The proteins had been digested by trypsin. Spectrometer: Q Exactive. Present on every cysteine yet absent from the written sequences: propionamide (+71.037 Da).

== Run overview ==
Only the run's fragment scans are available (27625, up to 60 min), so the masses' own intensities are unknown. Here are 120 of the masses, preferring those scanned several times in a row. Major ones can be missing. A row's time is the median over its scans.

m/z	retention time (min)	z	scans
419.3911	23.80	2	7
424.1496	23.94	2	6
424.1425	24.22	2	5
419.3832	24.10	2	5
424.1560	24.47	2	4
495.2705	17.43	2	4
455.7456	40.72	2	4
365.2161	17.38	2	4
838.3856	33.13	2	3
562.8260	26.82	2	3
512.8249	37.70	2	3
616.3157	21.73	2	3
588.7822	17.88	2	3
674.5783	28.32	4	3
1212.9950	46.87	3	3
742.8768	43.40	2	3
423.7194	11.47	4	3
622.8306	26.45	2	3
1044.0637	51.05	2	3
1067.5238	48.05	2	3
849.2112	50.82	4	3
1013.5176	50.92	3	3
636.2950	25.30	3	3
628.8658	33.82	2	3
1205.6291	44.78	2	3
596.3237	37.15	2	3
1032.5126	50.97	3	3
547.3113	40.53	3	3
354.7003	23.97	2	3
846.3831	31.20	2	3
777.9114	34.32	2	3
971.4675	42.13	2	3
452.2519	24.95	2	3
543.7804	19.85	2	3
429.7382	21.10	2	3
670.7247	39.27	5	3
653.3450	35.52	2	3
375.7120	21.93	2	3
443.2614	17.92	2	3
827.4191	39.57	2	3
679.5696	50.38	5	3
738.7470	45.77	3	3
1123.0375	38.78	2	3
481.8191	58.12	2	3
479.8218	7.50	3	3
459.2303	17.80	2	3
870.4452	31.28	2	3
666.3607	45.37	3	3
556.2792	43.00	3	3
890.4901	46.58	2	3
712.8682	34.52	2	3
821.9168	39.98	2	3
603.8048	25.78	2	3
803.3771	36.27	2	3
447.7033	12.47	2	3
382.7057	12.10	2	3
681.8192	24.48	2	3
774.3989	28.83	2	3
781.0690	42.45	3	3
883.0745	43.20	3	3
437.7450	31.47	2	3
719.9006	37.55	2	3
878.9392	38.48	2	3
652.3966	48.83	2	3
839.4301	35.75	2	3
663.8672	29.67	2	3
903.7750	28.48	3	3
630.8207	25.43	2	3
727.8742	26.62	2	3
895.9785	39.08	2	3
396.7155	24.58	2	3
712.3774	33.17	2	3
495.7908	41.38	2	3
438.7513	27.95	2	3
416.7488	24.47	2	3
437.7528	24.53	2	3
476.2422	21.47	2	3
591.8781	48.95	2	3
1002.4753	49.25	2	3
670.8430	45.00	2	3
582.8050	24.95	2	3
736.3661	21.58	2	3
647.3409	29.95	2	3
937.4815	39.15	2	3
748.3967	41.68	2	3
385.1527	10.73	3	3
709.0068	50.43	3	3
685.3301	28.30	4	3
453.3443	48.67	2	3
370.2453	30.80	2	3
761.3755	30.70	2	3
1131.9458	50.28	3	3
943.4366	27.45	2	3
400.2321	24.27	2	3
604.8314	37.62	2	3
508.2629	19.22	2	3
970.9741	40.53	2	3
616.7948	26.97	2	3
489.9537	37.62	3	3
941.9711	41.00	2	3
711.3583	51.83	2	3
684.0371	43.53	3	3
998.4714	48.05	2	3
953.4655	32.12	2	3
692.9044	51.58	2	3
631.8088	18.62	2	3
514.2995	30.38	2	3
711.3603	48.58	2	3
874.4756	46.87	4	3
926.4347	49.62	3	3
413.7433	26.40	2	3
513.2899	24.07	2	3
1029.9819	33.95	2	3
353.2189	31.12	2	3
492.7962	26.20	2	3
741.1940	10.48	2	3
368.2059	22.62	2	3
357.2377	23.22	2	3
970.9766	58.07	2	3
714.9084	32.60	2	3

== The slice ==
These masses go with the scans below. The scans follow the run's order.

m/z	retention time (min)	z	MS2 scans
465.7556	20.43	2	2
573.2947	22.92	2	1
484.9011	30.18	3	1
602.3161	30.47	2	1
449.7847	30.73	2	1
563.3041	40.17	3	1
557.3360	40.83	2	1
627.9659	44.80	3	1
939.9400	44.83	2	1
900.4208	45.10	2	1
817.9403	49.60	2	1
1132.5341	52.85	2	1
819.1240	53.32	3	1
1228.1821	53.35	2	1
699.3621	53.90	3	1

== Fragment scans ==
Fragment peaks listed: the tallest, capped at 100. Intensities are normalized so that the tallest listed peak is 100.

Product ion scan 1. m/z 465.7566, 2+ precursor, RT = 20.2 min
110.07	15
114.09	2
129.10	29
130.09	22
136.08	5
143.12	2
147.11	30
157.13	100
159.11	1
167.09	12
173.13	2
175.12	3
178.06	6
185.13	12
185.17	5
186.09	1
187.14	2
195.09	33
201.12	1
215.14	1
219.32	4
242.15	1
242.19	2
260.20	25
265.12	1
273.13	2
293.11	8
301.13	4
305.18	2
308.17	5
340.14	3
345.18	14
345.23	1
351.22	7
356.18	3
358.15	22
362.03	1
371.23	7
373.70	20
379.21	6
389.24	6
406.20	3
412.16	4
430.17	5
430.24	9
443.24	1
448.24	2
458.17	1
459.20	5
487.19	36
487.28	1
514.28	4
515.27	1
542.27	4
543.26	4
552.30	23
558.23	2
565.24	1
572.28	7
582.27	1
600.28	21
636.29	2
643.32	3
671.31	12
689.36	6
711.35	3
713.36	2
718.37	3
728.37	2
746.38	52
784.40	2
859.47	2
Candidates, best first:
#1 AIGHYELK (prob. 0.99)
Ions assigned: imm(H) = 110.07 | y1-H2O = 129.10 | y1-NH3 = 130.09 | imm(Y) = 136.08 | y1 = 147.11 | a2 = 157.13 | internal-GH-CO = 167.09 | b2 = 185.13 | internal-GH = 195.09 | b3 = 242.15 | y2-H2O = 242.19 | y2 = 260.20 | internal-YE-CO = 265.12 | internal-HY-CO = 273.13 | internal-YE = 293.11 | internal-HY = 301.13 | internal-IGH = 308.17 | y5(2+) = 345.18 | a4 = 351.22 | internal-GHY = 358.15 | y3-H2O = 371.23 | y6(2+) = 373.70 | b4 = 379.21 | y3 = 389.24 | internal-YEL = 406.20 | internal-HYE-H2O = 412.16 | internal-HYE = 430.17 | y7(2+) = 430.24 | internal-GHYE = 487.19 | a5 = 514.28 | b5 = 542.27 | internal-HYEL = 543.26 | y4 = 552.30 | a6 = 643.32 | b6 = 671.31 | y5 = 689.36 | y6-H2O = 728.37 | y6 = 746.38 | b7 = 784.40 | y7 = 859.47

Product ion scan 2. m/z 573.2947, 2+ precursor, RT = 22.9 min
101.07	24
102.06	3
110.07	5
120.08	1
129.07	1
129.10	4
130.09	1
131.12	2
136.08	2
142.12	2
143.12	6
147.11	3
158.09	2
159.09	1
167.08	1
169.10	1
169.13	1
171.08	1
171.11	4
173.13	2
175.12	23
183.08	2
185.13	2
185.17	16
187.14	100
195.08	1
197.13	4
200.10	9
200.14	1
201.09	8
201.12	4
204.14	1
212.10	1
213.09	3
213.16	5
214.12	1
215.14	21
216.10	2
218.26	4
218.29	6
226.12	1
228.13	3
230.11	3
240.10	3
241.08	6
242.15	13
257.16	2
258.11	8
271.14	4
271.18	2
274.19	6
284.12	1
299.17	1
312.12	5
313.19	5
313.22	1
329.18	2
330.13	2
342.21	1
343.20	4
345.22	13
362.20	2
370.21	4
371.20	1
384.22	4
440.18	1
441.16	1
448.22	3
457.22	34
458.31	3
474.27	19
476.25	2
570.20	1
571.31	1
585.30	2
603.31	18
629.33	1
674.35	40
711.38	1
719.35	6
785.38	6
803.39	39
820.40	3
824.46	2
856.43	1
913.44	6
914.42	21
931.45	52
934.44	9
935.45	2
Candidates, best first:
#1 TLQEAEEAVR (prob. 0.99)
Ions assigned: imm(Q) = 101.07 | imm(E) = 102.06 | internal-AV-CO = 143.12 | y1-NH3 = 158.09 | internal-AV = 171.11 | y1 = 175.12 | internal-EA-H2O = 183.08 | a2 = 187.14 | b2-H2O = 197.13 | internal-EA = 201.09 | b2 = 215.14 | internal-QE-CO = 230.11 | internal-QE-H2O = 240.10 | internal-LQ = 242.15 | y2-NH3 = 257.16 | internal-QE = 258.11 | y2 = 274.19 | internal-EAE-H2O = 312.12 | internal-EAE = 330.13 | b3 = 343.20 | y3 = 345.22 | y8-H2O(2+) = 457.22 | y4 = 474.27 | y5-H2O = 585.30 | y5 = 603.31 | y6 = 674.35 | y7-H2O = 785.38 | y7 = 803.39 | y8-H2O = 913.44 | y8-NH3 = 914.42 | y8 = 931.45

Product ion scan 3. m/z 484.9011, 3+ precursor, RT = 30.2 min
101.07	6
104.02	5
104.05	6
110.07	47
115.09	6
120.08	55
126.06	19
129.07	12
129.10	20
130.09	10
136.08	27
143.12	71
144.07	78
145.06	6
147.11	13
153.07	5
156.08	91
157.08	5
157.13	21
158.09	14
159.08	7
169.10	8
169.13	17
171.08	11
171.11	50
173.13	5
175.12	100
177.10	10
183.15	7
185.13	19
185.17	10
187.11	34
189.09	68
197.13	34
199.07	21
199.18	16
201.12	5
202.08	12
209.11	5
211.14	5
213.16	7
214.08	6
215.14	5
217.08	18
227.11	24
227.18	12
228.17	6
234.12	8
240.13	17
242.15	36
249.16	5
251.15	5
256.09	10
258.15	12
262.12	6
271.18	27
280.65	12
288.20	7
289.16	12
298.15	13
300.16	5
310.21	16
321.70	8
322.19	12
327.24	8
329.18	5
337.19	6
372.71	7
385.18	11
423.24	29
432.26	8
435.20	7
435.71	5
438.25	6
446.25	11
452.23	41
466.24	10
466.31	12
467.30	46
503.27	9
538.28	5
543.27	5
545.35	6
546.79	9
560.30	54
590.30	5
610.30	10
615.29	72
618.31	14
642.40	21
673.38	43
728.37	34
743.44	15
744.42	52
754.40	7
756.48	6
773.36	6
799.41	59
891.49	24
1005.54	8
Candidates, best first:
#1 DTGSSNFALHTFR (prob. 0.99)
Ions assigned: imm(H) = 110.07 | imm(F) = 120.08 | y1-NH3 = 158.09 | y1 = 175.12 | a2 = 189.09 | b2-H2O = 199.07 | b2 = 217.08 | b3-H2O = 256.09 | y4(2+) = 280.65 | y2 = 322.19 | y5(2+) = 337.19 | y6(2+) = 372.71 | y3 = 423.24 | y7(2+) = 446.25 | y8(2+) = 503.27 | y4-NH3 = 543.27 | y9(2+) = 546.79 | y4 = 560.30 | y10(2+) = 590.30 | y11-NH3(2+) = 610.30 | y5 = 673.38 | y6 = 744.42 | y7 = 891.49 | y8 = 1005.54

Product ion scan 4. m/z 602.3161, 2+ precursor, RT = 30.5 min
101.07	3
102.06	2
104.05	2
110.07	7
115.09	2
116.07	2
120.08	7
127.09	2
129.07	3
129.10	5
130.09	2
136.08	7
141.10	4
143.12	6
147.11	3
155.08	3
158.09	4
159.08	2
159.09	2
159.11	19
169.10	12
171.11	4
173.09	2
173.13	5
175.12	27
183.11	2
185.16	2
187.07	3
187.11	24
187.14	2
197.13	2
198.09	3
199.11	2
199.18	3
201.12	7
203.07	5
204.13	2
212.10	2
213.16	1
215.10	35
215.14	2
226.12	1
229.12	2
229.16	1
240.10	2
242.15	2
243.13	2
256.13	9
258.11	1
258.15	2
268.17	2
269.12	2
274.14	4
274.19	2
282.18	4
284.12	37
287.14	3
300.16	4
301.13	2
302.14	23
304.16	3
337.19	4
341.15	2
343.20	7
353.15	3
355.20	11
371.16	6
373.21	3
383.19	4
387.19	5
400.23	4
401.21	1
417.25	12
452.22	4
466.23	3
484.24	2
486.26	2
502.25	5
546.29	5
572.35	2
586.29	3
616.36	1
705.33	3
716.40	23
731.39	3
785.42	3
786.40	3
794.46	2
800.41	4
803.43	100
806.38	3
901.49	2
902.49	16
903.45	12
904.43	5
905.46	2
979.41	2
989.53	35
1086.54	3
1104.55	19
Candidates, best first:
#1 VDSVSLGEIER (prob. 0.99)
Ions assigned: imm(E) = 102.06 | internal-LG-CO = 143.12 | y1-NH3 = 158.09 | internal-GE-CO = 159.08 | internal-LG = 171.11 | internal-SL-CO = 173.13 | y1 = 175.12 | internal-SL-H2O = 183.11 | internal-GE = 187.07 | a2 = 187.11 | internal-SL = 201.12 | internal-DS = 203.07 | b2 = 215.10 | internal-EI-CO = 215.14 | internal-EI = 243.13 | internal-SLG = 258.15 | a3 = 274.14 | b3-H2O = 284.12 | y2-NH3 = 287.14 | internal-LGE = 300.16 | b3 = 302.14 | y2 = 304.16 | b4-H2O = 383.19 | internal-SLGE = 387.19 | y3 = 417.25 | y9-H2O(2+) = 486.26 | y4 = 546.29 | y5-NH3 = 586.29 | y6 = 716.40 | y7-H2O = 785.42 | y7-NH3 = 786.40 | y7 = 803.43 | y8 = 902.49 | y9 = 989.53 | y10-H2O = 1086.54 | y10 = 1104.55

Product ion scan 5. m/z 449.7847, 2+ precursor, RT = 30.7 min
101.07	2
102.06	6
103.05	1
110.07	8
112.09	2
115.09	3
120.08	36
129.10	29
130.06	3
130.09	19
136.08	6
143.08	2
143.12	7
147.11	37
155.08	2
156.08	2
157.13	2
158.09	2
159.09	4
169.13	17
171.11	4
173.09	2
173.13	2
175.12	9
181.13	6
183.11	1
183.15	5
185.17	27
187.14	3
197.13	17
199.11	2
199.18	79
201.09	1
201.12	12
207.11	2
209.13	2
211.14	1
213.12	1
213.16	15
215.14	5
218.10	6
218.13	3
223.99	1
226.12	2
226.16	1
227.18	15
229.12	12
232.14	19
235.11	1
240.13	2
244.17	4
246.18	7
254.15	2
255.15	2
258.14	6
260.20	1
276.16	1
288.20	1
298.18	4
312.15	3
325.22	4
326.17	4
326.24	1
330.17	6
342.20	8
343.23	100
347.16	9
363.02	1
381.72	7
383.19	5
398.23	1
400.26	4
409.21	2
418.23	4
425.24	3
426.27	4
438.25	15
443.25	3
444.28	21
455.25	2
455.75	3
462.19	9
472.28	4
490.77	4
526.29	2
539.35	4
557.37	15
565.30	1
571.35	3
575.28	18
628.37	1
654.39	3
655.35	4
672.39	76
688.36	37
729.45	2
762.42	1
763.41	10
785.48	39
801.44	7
Candidates, best first:
#1 ILDITPVK (prob. 0.99)
Ions assigned: y1-H2O = 129.10 | y1-NH3 = 130.09 | y1 = 147.11 | internal-PV-CO = 169.13 | internal-TP-CO = 171.11 | internal-IT-CO = 187.14 | internal-PV = 197.13 | internal-TP = 199.11 | a2 = 199.18 | internal-LD-CO = 201.12 | internal-IT = 215.14 | b2 = 227.18 | internal-LD = 229.12 | y2 = 246.18 | internal-TPV = 298.18 | internal-DIT-H2O = 312.15 | y3-H2O = 325.22 | internal-DIT = 330.17 | b3 = 342.20 | y3 = 343.23 | y4-H2O = 426.27 | y4 = 444.28 | y5-H2O = 539.35 | y5 = 557.37 | y6-H2O = 654.39 | y6 = 672.39 | y7 = 785.48

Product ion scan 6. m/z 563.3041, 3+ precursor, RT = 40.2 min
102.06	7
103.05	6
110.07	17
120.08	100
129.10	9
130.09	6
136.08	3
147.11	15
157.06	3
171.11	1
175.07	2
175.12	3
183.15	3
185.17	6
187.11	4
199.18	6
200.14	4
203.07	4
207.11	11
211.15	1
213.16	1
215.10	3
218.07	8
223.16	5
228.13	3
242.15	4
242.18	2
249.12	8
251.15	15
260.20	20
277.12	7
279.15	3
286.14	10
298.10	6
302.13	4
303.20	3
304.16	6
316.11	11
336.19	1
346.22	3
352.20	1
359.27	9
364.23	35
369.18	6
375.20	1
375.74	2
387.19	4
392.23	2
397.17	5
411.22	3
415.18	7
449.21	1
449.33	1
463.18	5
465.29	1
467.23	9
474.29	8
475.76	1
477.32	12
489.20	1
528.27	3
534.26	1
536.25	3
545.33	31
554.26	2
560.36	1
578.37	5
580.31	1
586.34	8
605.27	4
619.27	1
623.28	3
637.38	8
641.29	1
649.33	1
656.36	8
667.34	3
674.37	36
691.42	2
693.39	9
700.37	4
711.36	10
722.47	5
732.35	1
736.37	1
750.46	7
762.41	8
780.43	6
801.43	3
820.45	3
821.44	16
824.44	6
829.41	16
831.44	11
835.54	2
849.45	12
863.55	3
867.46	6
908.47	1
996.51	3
Candidates, best first:
#1 IIHLTDSSFEADVLK (prob. 0.99)
Ions assigned: imm(E) = 102.06 | imm(H) = 110.07 | imm(F) = 120.08 | y1-H2O = 129.10 | y1-NH3 = 130.09 | y1 = 147.11 | internal-SS-H2O = 157.06 | internal-SS = 175.07 | internal-VL-CO = 185.17 | internal-DV-CO = 187.11 | a2 = 199.18 | internal-DS = 203.07 | internal-VL = 213.16 | internal-DV = 215.10 | internal-IH-CO = 223.16 | y2-H2O = 242.18 | internal-FE-CO = 249.12 | internal-IH = 251.15 | y2 = 260.20 | internal-FE = 277.12 | internal-ADV = 286.14 | internal-EAD-H2O = 298.10 | internal-EAD = 316.11 | b3-H2O = 346.22 | internal-HLT = 352.20 | y3 = 359.27 | b3 = 364.23 | y7(2+) = 411.22 | internal-EADV = 415.18 | a4 = 449.33 | internal-FEAD = 463.18 | internal-IHLT = 465.29 | internal-HLTD = 467.23 | y4 = 474.29 | b4 = 477.32 | y5 = 545.33 | b5-H2O = 560.36 | b5 = 578.37 | y6-H2O = 656.36 | y6 = 674.37 | b6 = 693.39 | b7-H2O = 762.41 | b7 = 780.43 | y7 = 821.44 | b8-H2O = 849.45 | b8 = 867.46 | y8 = 908.47 | b9-H2O = 996.51

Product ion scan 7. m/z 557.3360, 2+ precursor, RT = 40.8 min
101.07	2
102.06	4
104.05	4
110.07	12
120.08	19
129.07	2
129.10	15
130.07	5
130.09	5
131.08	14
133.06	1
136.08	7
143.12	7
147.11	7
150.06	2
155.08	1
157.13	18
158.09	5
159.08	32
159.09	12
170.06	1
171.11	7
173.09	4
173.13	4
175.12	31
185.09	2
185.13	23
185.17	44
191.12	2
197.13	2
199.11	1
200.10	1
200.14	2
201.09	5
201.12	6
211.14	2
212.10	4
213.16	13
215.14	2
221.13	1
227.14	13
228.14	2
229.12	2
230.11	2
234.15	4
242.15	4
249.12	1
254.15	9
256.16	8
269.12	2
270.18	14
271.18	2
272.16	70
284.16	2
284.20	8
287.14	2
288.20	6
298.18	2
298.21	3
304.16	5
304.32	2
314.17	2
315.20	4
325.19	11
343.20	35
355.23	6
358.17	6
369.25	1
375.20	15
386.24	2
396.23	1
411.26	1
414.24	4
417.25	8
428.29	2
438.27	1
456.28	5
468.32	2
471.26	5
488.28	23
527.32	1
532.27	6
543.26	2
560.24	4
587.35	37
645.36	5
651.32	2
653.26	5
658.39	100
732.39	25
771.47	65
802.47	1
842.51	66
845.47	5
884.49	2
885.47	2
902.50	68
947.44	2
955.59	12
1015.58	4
Candidates, best first:
#1 SALAIAVLAER (prob. 0.99)
Ions assigned: imm(E) = 102.06 | a2 = 131.08 | internal-AV-CO = 143.12 | internal-AL-CO = 157.13 | y1-NH3 = 158.09 | b2 = 159.08 | internal-AV = 171.11 | internal-AE-CO = 173.09 | y1 = 175.12 | internal-AL = 185.13 | internal-VL-CO = 185.17 | internal-AE = 201.09 | internal-VL = 213.16 | b3-H2O = 254.15 | internal-ALA = 256.16 | b3 = 272.16 | internal-IAV = 284.20 | y2-NH3 = 287.14 | internal-LAI = 298.21 | y2 = 304.16 | internal-LAE = 314.17 | a4 = 315.20 | b4-H2O = 325.19 | b4 = 343.20 | internal-AIAV = 355.23 | y3-NH3 = 358.17 | internal-ALAI = 369.25 | y3 = 375.20 | y7(2+) = 386.24 | a5 = 428.29 | b5-H2O = 438.27 | b5 = 456.28 | y4-NH3 = 471.26 | y4 = 488.28 | b6 = 527.32 | y5 = 587.35 | y6 = 658.39 | y7 = 771.47 | y8 = 842.51 | y9 = 955.59

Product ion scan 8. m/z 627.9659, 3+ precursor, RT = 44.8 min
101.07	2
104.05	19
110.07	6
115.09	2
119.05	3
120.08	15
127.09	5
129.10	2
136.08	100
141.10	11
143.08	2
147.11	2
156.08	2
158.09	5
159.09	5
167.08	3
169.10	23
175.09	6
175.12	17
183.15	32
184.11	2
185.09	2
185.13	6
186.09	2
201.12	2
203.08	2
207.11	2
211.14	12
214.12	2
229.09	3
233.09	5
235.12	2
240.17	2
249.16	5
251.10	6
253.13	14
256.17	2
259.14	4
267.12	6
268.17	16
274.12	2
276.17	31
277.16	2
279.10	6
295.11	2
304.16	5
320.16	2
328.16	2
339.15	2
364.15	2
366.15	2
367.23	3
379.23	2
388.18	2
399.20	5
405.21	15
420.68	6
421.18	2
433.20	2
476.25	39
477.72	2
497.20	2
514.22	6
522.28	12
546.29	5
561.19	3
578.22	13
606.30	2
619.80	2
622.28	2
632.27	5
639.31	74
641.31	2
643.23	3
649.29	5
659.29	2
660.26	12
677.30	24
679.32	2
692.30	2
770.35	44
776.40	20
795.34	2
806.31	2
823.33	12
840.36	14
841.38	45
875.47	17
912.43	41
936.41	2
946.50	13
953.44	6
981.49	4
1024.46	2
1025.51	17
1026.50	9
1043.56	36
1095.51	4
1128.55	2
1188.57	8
Candidates, best first:
#1 YDANQVYLAAMYAETR selected as M+3 (prob. 0.90)
#2 YDAN[Deamidated]QVYLAAMYAETR selected as M+2 (prob. 0.05)
Either deamidation, or the instrument picked a heavier isotope.
Ions assigned (first sequence): imm(Q) = 101.07 | imm(M) = 104.05 | internal-AA-CO = 115.09 | imm(Y) = 136.08 | internal-AA = 143.08 | y1-NH3 = 158.09 | internal-AM-CO = 175.09 | y1 = 175.12 | internal-LA = 185.13 | internal-AN = 186.09 | internal-AM = 203.08 | a2 = 251.10 | internal-LAA = 256.17 | y2-NH3 = 259.14 | internal-MY-CO = 267.12 | internal-AAM = 274.12 | y2 = 276.17 | b2 = 279.10 | internal-MY = 295.11 | y5(2+) = 320.16 | internal-YAE = 364.15 | internal-AMY = 366.15 | y3-NH3 = 388.18 | y3 = 405.21 | y4 = 476.25 | y5-NH3 = 622.28 | y5 = 639.31 | y6 = 770.35 | y7 = 841.38 | y8 = 912.43 | y9 = 1025.51 | y10 = 1188.57

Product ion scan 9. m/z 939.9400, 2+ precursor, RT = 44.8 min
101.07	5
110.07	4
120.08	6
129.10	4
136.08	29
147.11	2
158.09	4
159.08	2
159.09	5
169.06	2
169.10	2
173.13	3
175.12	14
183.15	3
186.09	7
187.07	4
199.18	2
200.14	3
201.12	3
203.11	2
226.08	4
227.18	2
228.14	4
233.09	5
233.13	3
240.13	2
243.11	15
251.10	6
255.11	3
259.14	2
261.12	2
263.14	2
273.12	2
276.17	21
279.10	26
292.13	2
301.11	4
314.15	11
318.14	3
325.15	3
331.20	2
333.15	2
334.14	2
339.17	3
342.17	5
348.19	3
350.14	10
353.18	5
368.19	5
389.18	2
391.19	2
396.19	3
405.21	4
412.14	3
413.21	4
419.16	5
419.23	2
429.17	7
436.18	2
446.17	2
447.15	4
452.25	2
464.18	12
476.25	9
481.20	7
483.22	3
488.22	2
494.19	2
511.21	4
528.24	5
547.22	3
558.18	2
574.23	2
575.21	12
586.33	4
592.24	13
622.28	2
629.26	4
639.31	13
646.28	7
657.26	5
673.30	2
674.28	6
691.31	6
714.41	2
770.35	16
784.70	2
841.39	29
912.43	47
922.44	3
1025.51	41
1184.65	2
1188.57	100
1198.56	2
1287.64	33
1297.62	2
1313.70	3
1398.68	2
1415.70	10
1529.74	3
Candidates, best first:
#1 YDANQVYLAAMYAETR (prob. 0.99)
Ions assigned: imm(Q) = 101.07 | imm(Y) = 136.08 | y1-NH3 = 158.09 | internal-DA-CO = 159.08 | y1 = 175.12 | internal-AN = 186.09 | internal-DA = 187.07 | internal-QV-CO = 200.14 | internal-QV = 228.14 | internal-NQ = 243.11 | a2 = 251.10 | y2-NH3 = 259.14 | internal-VY = 263.14 | y2 = 276.17 | b2 = 279.10 | internal-ANQ = 314.15 | internal-YLA = 348.19 | b3 = 350.14 | y3 = 405.21 | internal-ANQV = 413.21 | internal-YLAA = 419.23 | internal-DANQ = 429.17 | a4 = 436.18 | b4-H2O = 446.17 | b4-NH3 = 447.15 | b4 = 464.18 | y4 = 476.25 | b5-H2O = 574.23 | b5-NH3 = 575.21 | b5 = 592.24 | y5-NH3 = 622.28 | y5 = 639.31 | b6-H2O = 673.30 | b6-NH3 = 674.28 | b6 = 691.31 | y6 = 770.35 | y7 = 841.39 | y8 = 912.43 | y9 = 1025.51 | y10 = 1188.57 | y11 = 1287.64 | y12-NH3 = 1398.68 | y12 = 1415.70 | y13 = 1529.74

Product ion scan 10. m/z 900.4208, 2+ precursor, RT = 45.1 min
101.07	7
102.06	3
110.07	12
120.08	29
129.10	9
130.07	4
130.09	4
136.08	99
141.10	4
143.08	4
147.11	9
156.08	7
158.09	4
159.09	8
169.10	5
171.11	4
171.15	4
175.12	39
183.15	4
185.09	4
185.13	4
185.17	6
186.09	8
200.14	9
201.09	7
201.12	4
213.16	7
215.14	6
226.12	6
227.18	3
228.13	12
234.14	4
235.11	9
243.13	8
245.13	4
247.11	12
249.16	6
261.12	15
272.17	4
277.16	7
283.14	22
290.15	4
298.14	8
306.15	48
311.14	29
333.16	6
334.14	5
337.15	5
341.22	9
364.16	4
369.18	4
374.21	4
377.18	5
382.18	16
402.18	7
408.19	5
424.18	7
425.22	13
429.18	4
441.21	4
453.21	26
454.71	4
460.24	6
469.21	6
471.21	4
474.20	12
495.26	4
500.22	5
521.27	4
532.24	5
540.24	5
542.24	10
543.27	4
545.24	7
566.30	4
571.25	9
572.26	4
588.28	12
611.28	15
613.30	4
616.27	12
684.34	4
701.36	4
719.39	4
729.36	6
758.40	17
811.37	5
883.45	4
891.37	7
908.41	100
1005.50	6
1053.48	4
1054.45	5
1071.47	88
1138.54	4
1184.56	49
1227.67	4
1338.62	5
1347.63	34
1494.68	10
Candidates, best first:
#1 AAYFYIYPAEAYSDR (prob. 0.99)
Ions assigned: imm(E) = 102.06 | imm(F) = 120.08 | imm(Y) = 136.08 | internal-PA-CO = 141.10 | b2 = 143.08 | y1-NH3 = 158.09 | internal-PA = 169.10 | y1 = 175.12 | internal-AE = 201.09 | internal-AY = 235.11 | internal-YI-CO = 249.16 | internal-YP = 261.12 | internal-YI = 277.16 | internal-YF-CO = 283.14 | y2 = 290.15 | internal-PAE = 298.14 | b3 = 306.15 | internal-YF = 311.14 | internal-PAEA = 369.18 | internal-IYP = 374.21 | y3 = 377.18 | internal-AYF = 382.18 | a4 = 425.22 | b4 = 453.21 | y8(2+) = 454.71 | internal-YFY = 474.20 | internal-PAEAY = 532.24 | y4 = 540.24 | internal-AYFY = 545.24 | a5 = 588.28 | y5 = 611.28 | b5 = 616.27 | a6 = 701.36 | b6 = 729.36 | y7 = 811.37 | y8 = 908.41 | y9-NH3 = 1054.45 | y9 = 1071.47 | y10 = 1184.56 | y11 = 1347.63 | y12 = 1494.68

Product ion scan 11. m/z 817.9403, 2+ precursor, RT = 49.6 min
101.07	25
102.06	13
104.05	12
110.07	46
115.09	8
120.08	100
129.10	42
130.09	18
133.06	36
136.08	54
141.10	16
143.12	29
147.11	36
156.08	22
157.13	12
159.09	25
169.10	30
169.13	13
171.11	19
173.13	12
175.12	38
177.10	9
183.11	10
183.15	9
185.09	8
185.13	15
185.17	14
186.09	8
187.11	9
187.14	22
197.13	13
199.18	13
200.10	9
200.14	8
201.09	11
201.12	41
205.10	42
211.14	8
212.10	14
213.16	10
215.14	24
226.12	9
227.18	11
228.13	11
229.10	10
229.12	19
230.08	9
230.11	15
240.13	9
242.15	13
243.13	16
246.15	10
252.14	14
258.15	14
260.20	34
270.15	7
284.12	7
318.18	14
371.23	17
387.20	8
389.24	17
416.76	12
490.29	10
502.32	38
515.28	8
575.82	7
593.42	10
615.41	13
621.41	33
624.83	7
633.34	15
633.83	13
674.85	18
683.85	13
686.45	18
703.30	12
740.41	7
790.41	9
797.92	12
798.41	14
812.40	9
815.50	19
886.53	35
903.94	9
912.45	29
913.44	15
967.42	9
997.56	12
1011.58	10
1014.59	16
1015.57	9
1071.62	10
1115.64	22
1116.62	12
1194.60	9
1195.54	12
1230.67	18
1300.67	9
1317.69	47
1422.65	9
Candidates, best first:
#1 FGISDTQAEAILELK (prob. 0.99)
Ions assigned: imm(Q) = 101.07 | imm(E) = 102.06 | imm(F) = 120.08 | y1-H2O = 129.10 | y1-NH3 = 130.09 | y1 = 147.11 | a2 = 177.10 | b2 = 205.10 | internal-GIS-H2O = 240.13 | internal-GIS = 258.15 | y2 = 260.20 | b3 = 318.18 | y3-H2O = 371.23 | b4-H2O = 387.20 | y3 = 389.24 | y4 = 502.32 | y5 = 615.41 | y6 = 686.45 | y7 = 815.50 | y8 = 886.53 | y9-NH3 = 997.56 | y9 = 1014.59 | y10 = 1115.64 | y11 = 1230.67 | y12-NH3 = 1300.67 | y12 = 1317.69

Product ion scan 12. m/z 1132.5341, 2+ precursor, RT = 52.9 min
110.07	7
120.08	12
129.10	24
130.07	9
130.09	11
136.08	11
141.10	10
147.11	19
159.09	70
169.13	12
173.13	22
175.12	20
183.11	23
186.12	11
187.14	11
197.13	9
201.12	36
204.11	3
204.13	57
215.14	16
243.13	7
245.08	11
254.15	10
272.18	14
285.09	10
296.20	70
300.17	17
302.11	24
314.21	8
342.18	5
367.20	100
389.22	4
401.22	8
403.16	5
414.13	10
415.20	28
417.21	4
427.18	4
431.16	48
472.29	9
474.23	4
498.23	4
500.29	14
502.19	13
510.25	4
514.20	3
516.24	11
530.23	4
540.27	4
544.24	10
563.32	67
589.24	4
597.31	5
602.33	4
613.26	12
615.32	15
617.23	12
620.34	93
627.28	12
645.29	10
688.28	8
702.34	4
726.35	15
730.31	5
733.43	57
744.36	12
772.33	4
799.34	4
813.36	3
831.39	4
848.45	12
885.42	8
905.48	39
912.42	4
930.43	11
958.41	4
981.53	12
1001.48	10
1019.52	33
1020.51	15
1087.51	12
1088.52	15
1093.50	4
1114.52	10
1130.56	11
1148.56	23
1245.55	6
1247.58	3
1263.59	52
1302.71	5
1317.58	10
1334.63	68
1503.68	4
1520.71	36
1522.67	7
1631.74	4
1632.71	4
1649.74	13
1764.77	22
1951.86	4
Candidates, best first:
#1 VTIWDEWADENGDLGPVYGK (prob. 0.99)
Ions assigned: y1-H2O = 129.10 | y1-NH3 = 130.09 | imm(Y) = 136.08 | y1 = 147.11 | imm(W) = 159.09 | internal-PV-CO = 169.13 | a2 = 173.13 | b2-H2O = 183.11 | y2-H2O = 186.12 | internal-TI-CO = 187.14 | internal-PV = 197.13 | b2 = 201.12 | y2 = 204.13 | internal-TI = 215.14 | internal-DE = 245.08 | internal-GPV = 254.15 | internal-IW-CO = 272.18 | b3-H2O = 296.20 | internal-IW = 300.17 | internal-WD = 302.11 | b3 = 314.21 | y3 = 367.20 | internal-TIW = 401.22 | internal-IWD = 415.20 | internal-GPVY = 417.21 | internal-WDE = 431.16 | a4 = 472.29 | b4 = 500.29 | internal-DEWA = 502.19 | internal-IWDE = 544.24 | y5 = 563.32 | b5-H2O = 597.31 | b5 = 615.32 | internal-WDEW = 617.23 | y6 = 620.34 | b6-H2O = 726.35 | y7 = 733.43 | b6 = 744.36 | y8 = 848.45 | y9 = 905.48 | b7-H2O = 912.42 | b7 = 930.43 | b8 = 1001.48 | y10 = 1019.52 | y11-H2O = 1130.56 | y11 = 1148.56 | b10 = 1245.55 | y12 = 1263.59 | y13-NH3 = 1317.58 | y13 = 1334.63 | y14-NH3 = 1503.68 | y14 = 1520.71 | y15-H2O = 1631.74 | y15-NH3 = 1632.71 | y15 = 1649.74 | y16 = 1764.77

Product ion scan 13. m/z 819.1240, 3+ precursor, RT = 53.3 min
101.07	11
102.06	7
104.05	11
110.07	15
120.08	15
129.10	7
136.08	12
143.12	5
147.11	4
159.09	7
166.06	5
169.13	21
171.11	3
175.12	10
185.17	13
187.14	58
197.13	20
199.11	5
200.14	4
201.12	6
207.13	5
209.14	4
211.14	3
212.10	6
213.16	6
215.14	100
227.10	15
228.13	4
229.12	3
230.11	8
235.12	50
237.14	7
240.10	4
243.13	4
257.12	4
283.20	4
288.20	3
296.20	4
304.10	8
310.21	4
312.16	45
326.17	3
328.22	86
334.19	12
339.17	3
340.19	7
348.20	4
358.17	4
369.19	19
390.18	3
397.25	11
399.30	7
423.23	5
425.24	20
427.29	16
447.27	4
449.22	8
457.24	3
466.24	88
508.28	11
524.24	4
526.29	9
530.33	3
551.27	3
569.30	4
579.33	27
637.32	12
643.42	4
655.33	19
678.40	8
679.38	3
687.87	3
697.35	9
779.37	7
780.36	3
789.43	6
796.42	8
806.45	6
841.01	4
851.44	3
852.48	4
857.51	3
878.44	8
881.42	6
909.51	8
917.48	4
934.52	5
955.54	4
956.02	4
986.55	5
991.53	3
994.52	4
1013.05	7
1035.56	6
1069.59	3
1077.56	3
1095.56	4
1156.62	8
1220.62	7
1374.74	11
Candidates, best first:
#1 TILVPVDITEPELTQQVIPHVN (prob. 0.99)
Ions assigned: imm(Q) = 101.07 | imm(E) = 102.06 | imm(H) = 110.07 | internal-LV-CO = 185.17 | a2 = 187.14 | b2-H2O = 197.13 | internal-EP-CO = 199.11 | internal-QV-CO = 200.14 | internal-DI-CO = 201.12 | internal-PH-CO = 207.13 | internal-HV-CO = 209.14 | internal-IP = 211.14 | internal-TQ-H2O = 212.10 | internal-LV = 213.16 | b2 = 215.14 | internal-EP = 227.10 | internal-QV = 228.13 | internal-DI = 229.12 | internal-TQ = 230.11 | internal-PH = 235.12 | internal-HV = 237.14 | internal-EL = 243.13 | internal-QQ = 257.12 | internal-VPV = 296.20 | b3-H2O = 310.21 | internal-PVD = 312.16 | b3 = 328.22 | internal-PHV = 334.19 | internal-PEL = 340.19 | internal-IPH = 348.20 | internal-TQQ = 358.17 | y3 = 369.19 | a4 = 399.30 | internal-PVDI = 425.24 | b4 = 427.29 | internal-VIPH = 447.27 | y4-NH3 = 449.22 | internal-TQQV = 457.24 | y4 = 466.24 | internal-PVDIT = 526.29 | internal-PELTQ = 569.30 | y5 = 579.33 | internal-PVDITE = 655.33 | y6 = 678.40 | y12(2+) = 687.87 | internal-PELTQQ = 697.35 | y7-NH3 = 789.43 | y7 = 806.45 | y8-NH3 = 917.48 | y8 = 934.52 | y9 = 1035.56 | y12 = 1374.74

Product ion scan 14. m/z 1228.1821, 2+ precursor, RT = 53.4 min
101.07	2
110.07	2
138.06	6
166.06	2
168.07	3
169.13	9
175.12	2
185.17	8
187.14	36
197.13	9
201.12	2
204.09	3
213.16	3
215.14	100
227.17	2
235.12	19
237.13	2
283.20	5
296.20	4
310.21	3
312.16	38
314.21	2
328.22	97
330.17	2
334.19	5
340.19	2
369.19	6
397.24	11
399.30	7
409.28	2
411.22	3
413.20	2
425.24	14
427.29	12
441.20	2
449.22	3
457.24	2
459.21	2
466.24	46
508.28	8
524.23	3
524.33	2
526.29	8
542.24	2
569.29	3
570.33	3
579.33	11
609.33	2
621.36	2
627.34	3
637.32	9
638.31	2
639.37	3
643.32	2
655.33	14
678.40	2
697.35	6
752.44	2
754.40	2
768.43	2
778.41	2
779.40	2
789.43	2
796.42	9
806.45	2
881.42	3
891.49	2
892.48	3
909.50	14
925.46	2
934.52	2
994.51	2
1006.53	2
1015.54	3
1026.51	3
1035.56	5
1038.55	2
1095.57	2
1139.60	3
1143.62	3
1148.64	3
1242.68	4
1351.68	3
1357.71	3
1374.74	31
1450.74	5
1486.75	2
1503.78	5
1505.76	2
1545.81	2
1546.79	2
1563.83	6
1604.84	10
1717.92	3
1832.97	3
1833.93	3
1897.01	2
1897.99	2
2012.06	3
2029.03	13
Same neutral mass as scan 13, at another charge and at about the same time. Shared peaks include scan 13's b4, y3, y4, y5, y6, y7, y9 and y12.
Candidates, best first:
#1 TILVPVDITEPELTQQVIPHVN (prob. 0.99)
Ions assigned: imm(Q) = 101.07 | imm(H) = 110.07 | internal-LV-CO = 185.17 | a2 = 187.14 | b2-H2O = 197.13 | internal-LV = 213.16 | b2 = 215.14 | internal-IL = 227.17 | internal-PH = 235.12 | internal-HV = 237.13 | internal-VPV = 296.20 | b3-H2O = 310.21 | internal-PVD = 312.16 | b3 = 328.22 | internal-DIT = 330.17 | internal-PHV = 334.19 | internal-PEL = 340.19 | y3 = 369.19 | a4 = 399.30 | b4-H2O = 409.28 | internal-PVDI = 425.24 | b4 = 427.29 | y4-NH3 = 449.22 | internal-TQQV = 457.24 | internal-DITE = 459.21 | y4 = 466.24 | internal-PVDIT = 526.29 | internal-PELTQ = 569.29 | y5 = 579.33 | internal-PVDITE = 655.33 | y6 = 678.40 | internal-PELTQQ = 697.35 | y7-NH3 = 789.43 | y7 = 806.45 | y18-NH3(2+) = 1006.53 | y9 = 1035.56 | y10 = 1148.64 | y12-NH3 = 1357.71 | y12 = 1374.74 | y13-NH3 = 1486.75 | y13 = 1503.78 | y14 = 1604.84 | y15 = 1717.92

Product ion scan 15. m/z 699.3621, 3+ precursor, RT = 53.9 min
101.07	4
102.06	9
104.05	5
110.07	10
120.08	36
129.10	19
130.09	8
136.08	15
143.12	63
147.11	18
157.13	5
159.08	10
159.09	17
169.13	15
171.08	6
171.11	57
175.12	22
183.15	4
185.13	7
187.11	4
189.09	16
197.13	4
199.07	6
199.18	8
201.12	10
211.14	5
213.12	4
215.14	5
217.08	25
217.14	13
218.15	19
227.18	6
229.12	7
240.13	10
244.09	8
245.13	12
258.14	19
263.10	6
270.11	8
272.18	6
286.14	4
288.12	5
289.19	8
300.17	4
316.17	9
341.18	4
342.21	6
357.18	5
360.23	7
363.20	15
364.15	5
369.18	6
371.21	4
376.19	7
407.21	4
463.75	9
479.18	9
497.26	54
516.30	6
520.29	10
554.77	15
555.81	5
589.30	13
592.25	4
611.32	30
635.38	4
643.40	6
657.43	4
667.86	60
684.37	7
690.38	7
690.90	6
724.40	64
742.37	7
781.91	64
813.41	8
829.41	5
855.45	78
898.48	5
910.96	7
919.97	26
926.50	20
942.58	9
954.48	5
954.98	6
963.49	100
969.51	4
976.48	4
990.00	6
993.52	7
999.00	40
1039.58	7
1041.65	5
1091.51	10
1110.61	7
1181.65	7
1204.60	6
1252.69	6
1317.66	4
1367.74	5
Candidates, best first:
#1 VASEFDILIDFTRPESTR (prob. 0.99)
Ions assigned: imm(E) = 102.06 | imm(F) = 120.08 | a2 = 143.12 | internal-AS = 159.08 | internal-ST-H2O = 171.08 | b2 = 171.11 | y1 = 175.12 | internal-ST = 189.09 | internal-SE-H2O = 199.07 | internal-IL-CO = 199.18 | internal-DI-CO = 201.12 | internal-SE = 217.08 | internal-IL = 227.18 | internal-DI = 229.12 | b3-H2O = 240.13 | b3 = 258.14 | internal-FD = 263.10 | internal-ASE-H2O = 270.11 | y5-H2O(2+) = 286.14 | internal-ASE = 288.12 | internal-DIL = 342.21 | y3 = 363.20 | internal-SEF = 364.15 | b4-H2O = 369.18 | internal-FDI = 376.19 | internal-SEFD = 479.18 | y8(2+) = 497.26 | y9(2+) = 554.77 | y5 = 589.30 | y10(2+) = 611.32 | y11(2+) = 667.86 | y12(2+) = 724.40 | y13(2+) = 781.91 | y7-NH3 = 829.41 | y14(2+) = 855.45 | b16(2+) = 910.96 | y15(2+) = 919.97 | y16-H2O(2+) = 954.48 | y16-NH3(2+) = 954.98 | y16(2+) = 963.49 | y8-NH3 = 976.48 | y17-H2O(2+) = 990.00 | y8 = 993.52 | y17(2+) = 999.00 | y9-NH3 = 1091.51 | y10-NH3 = 1204.60

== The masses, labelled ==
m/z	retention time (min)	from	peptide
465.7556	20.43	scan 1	AIGHYELK
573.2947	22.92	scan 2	TLQEAEEAVR
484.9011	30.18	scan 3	DTGSSNFALHTFR
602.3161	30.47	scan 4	VDSVSLGEIER
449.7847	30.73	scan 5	ILDITPVK
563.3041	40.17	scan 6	IIHLTDSSFEADVLK
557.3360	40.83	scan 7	SALAIAVLAER
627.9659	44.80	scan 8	YDANQVYLAAMYAETR selected as M+3
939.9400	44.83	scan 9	YDANQVYLAAMYAETR
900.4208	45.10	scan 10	AAYFYIYPAEAYSDR
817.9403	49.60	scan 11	FGISDTQAEAILELK
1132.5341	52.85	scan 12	VTIWDEWADENGDLGPVYGK
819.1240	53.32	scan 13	TILVPVDITEPELTQQVIPHVN
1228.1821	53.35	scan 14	TILVPVDITEPELTQQVIPHVN
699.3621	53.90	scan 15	VASEFDILIDFTRPESTR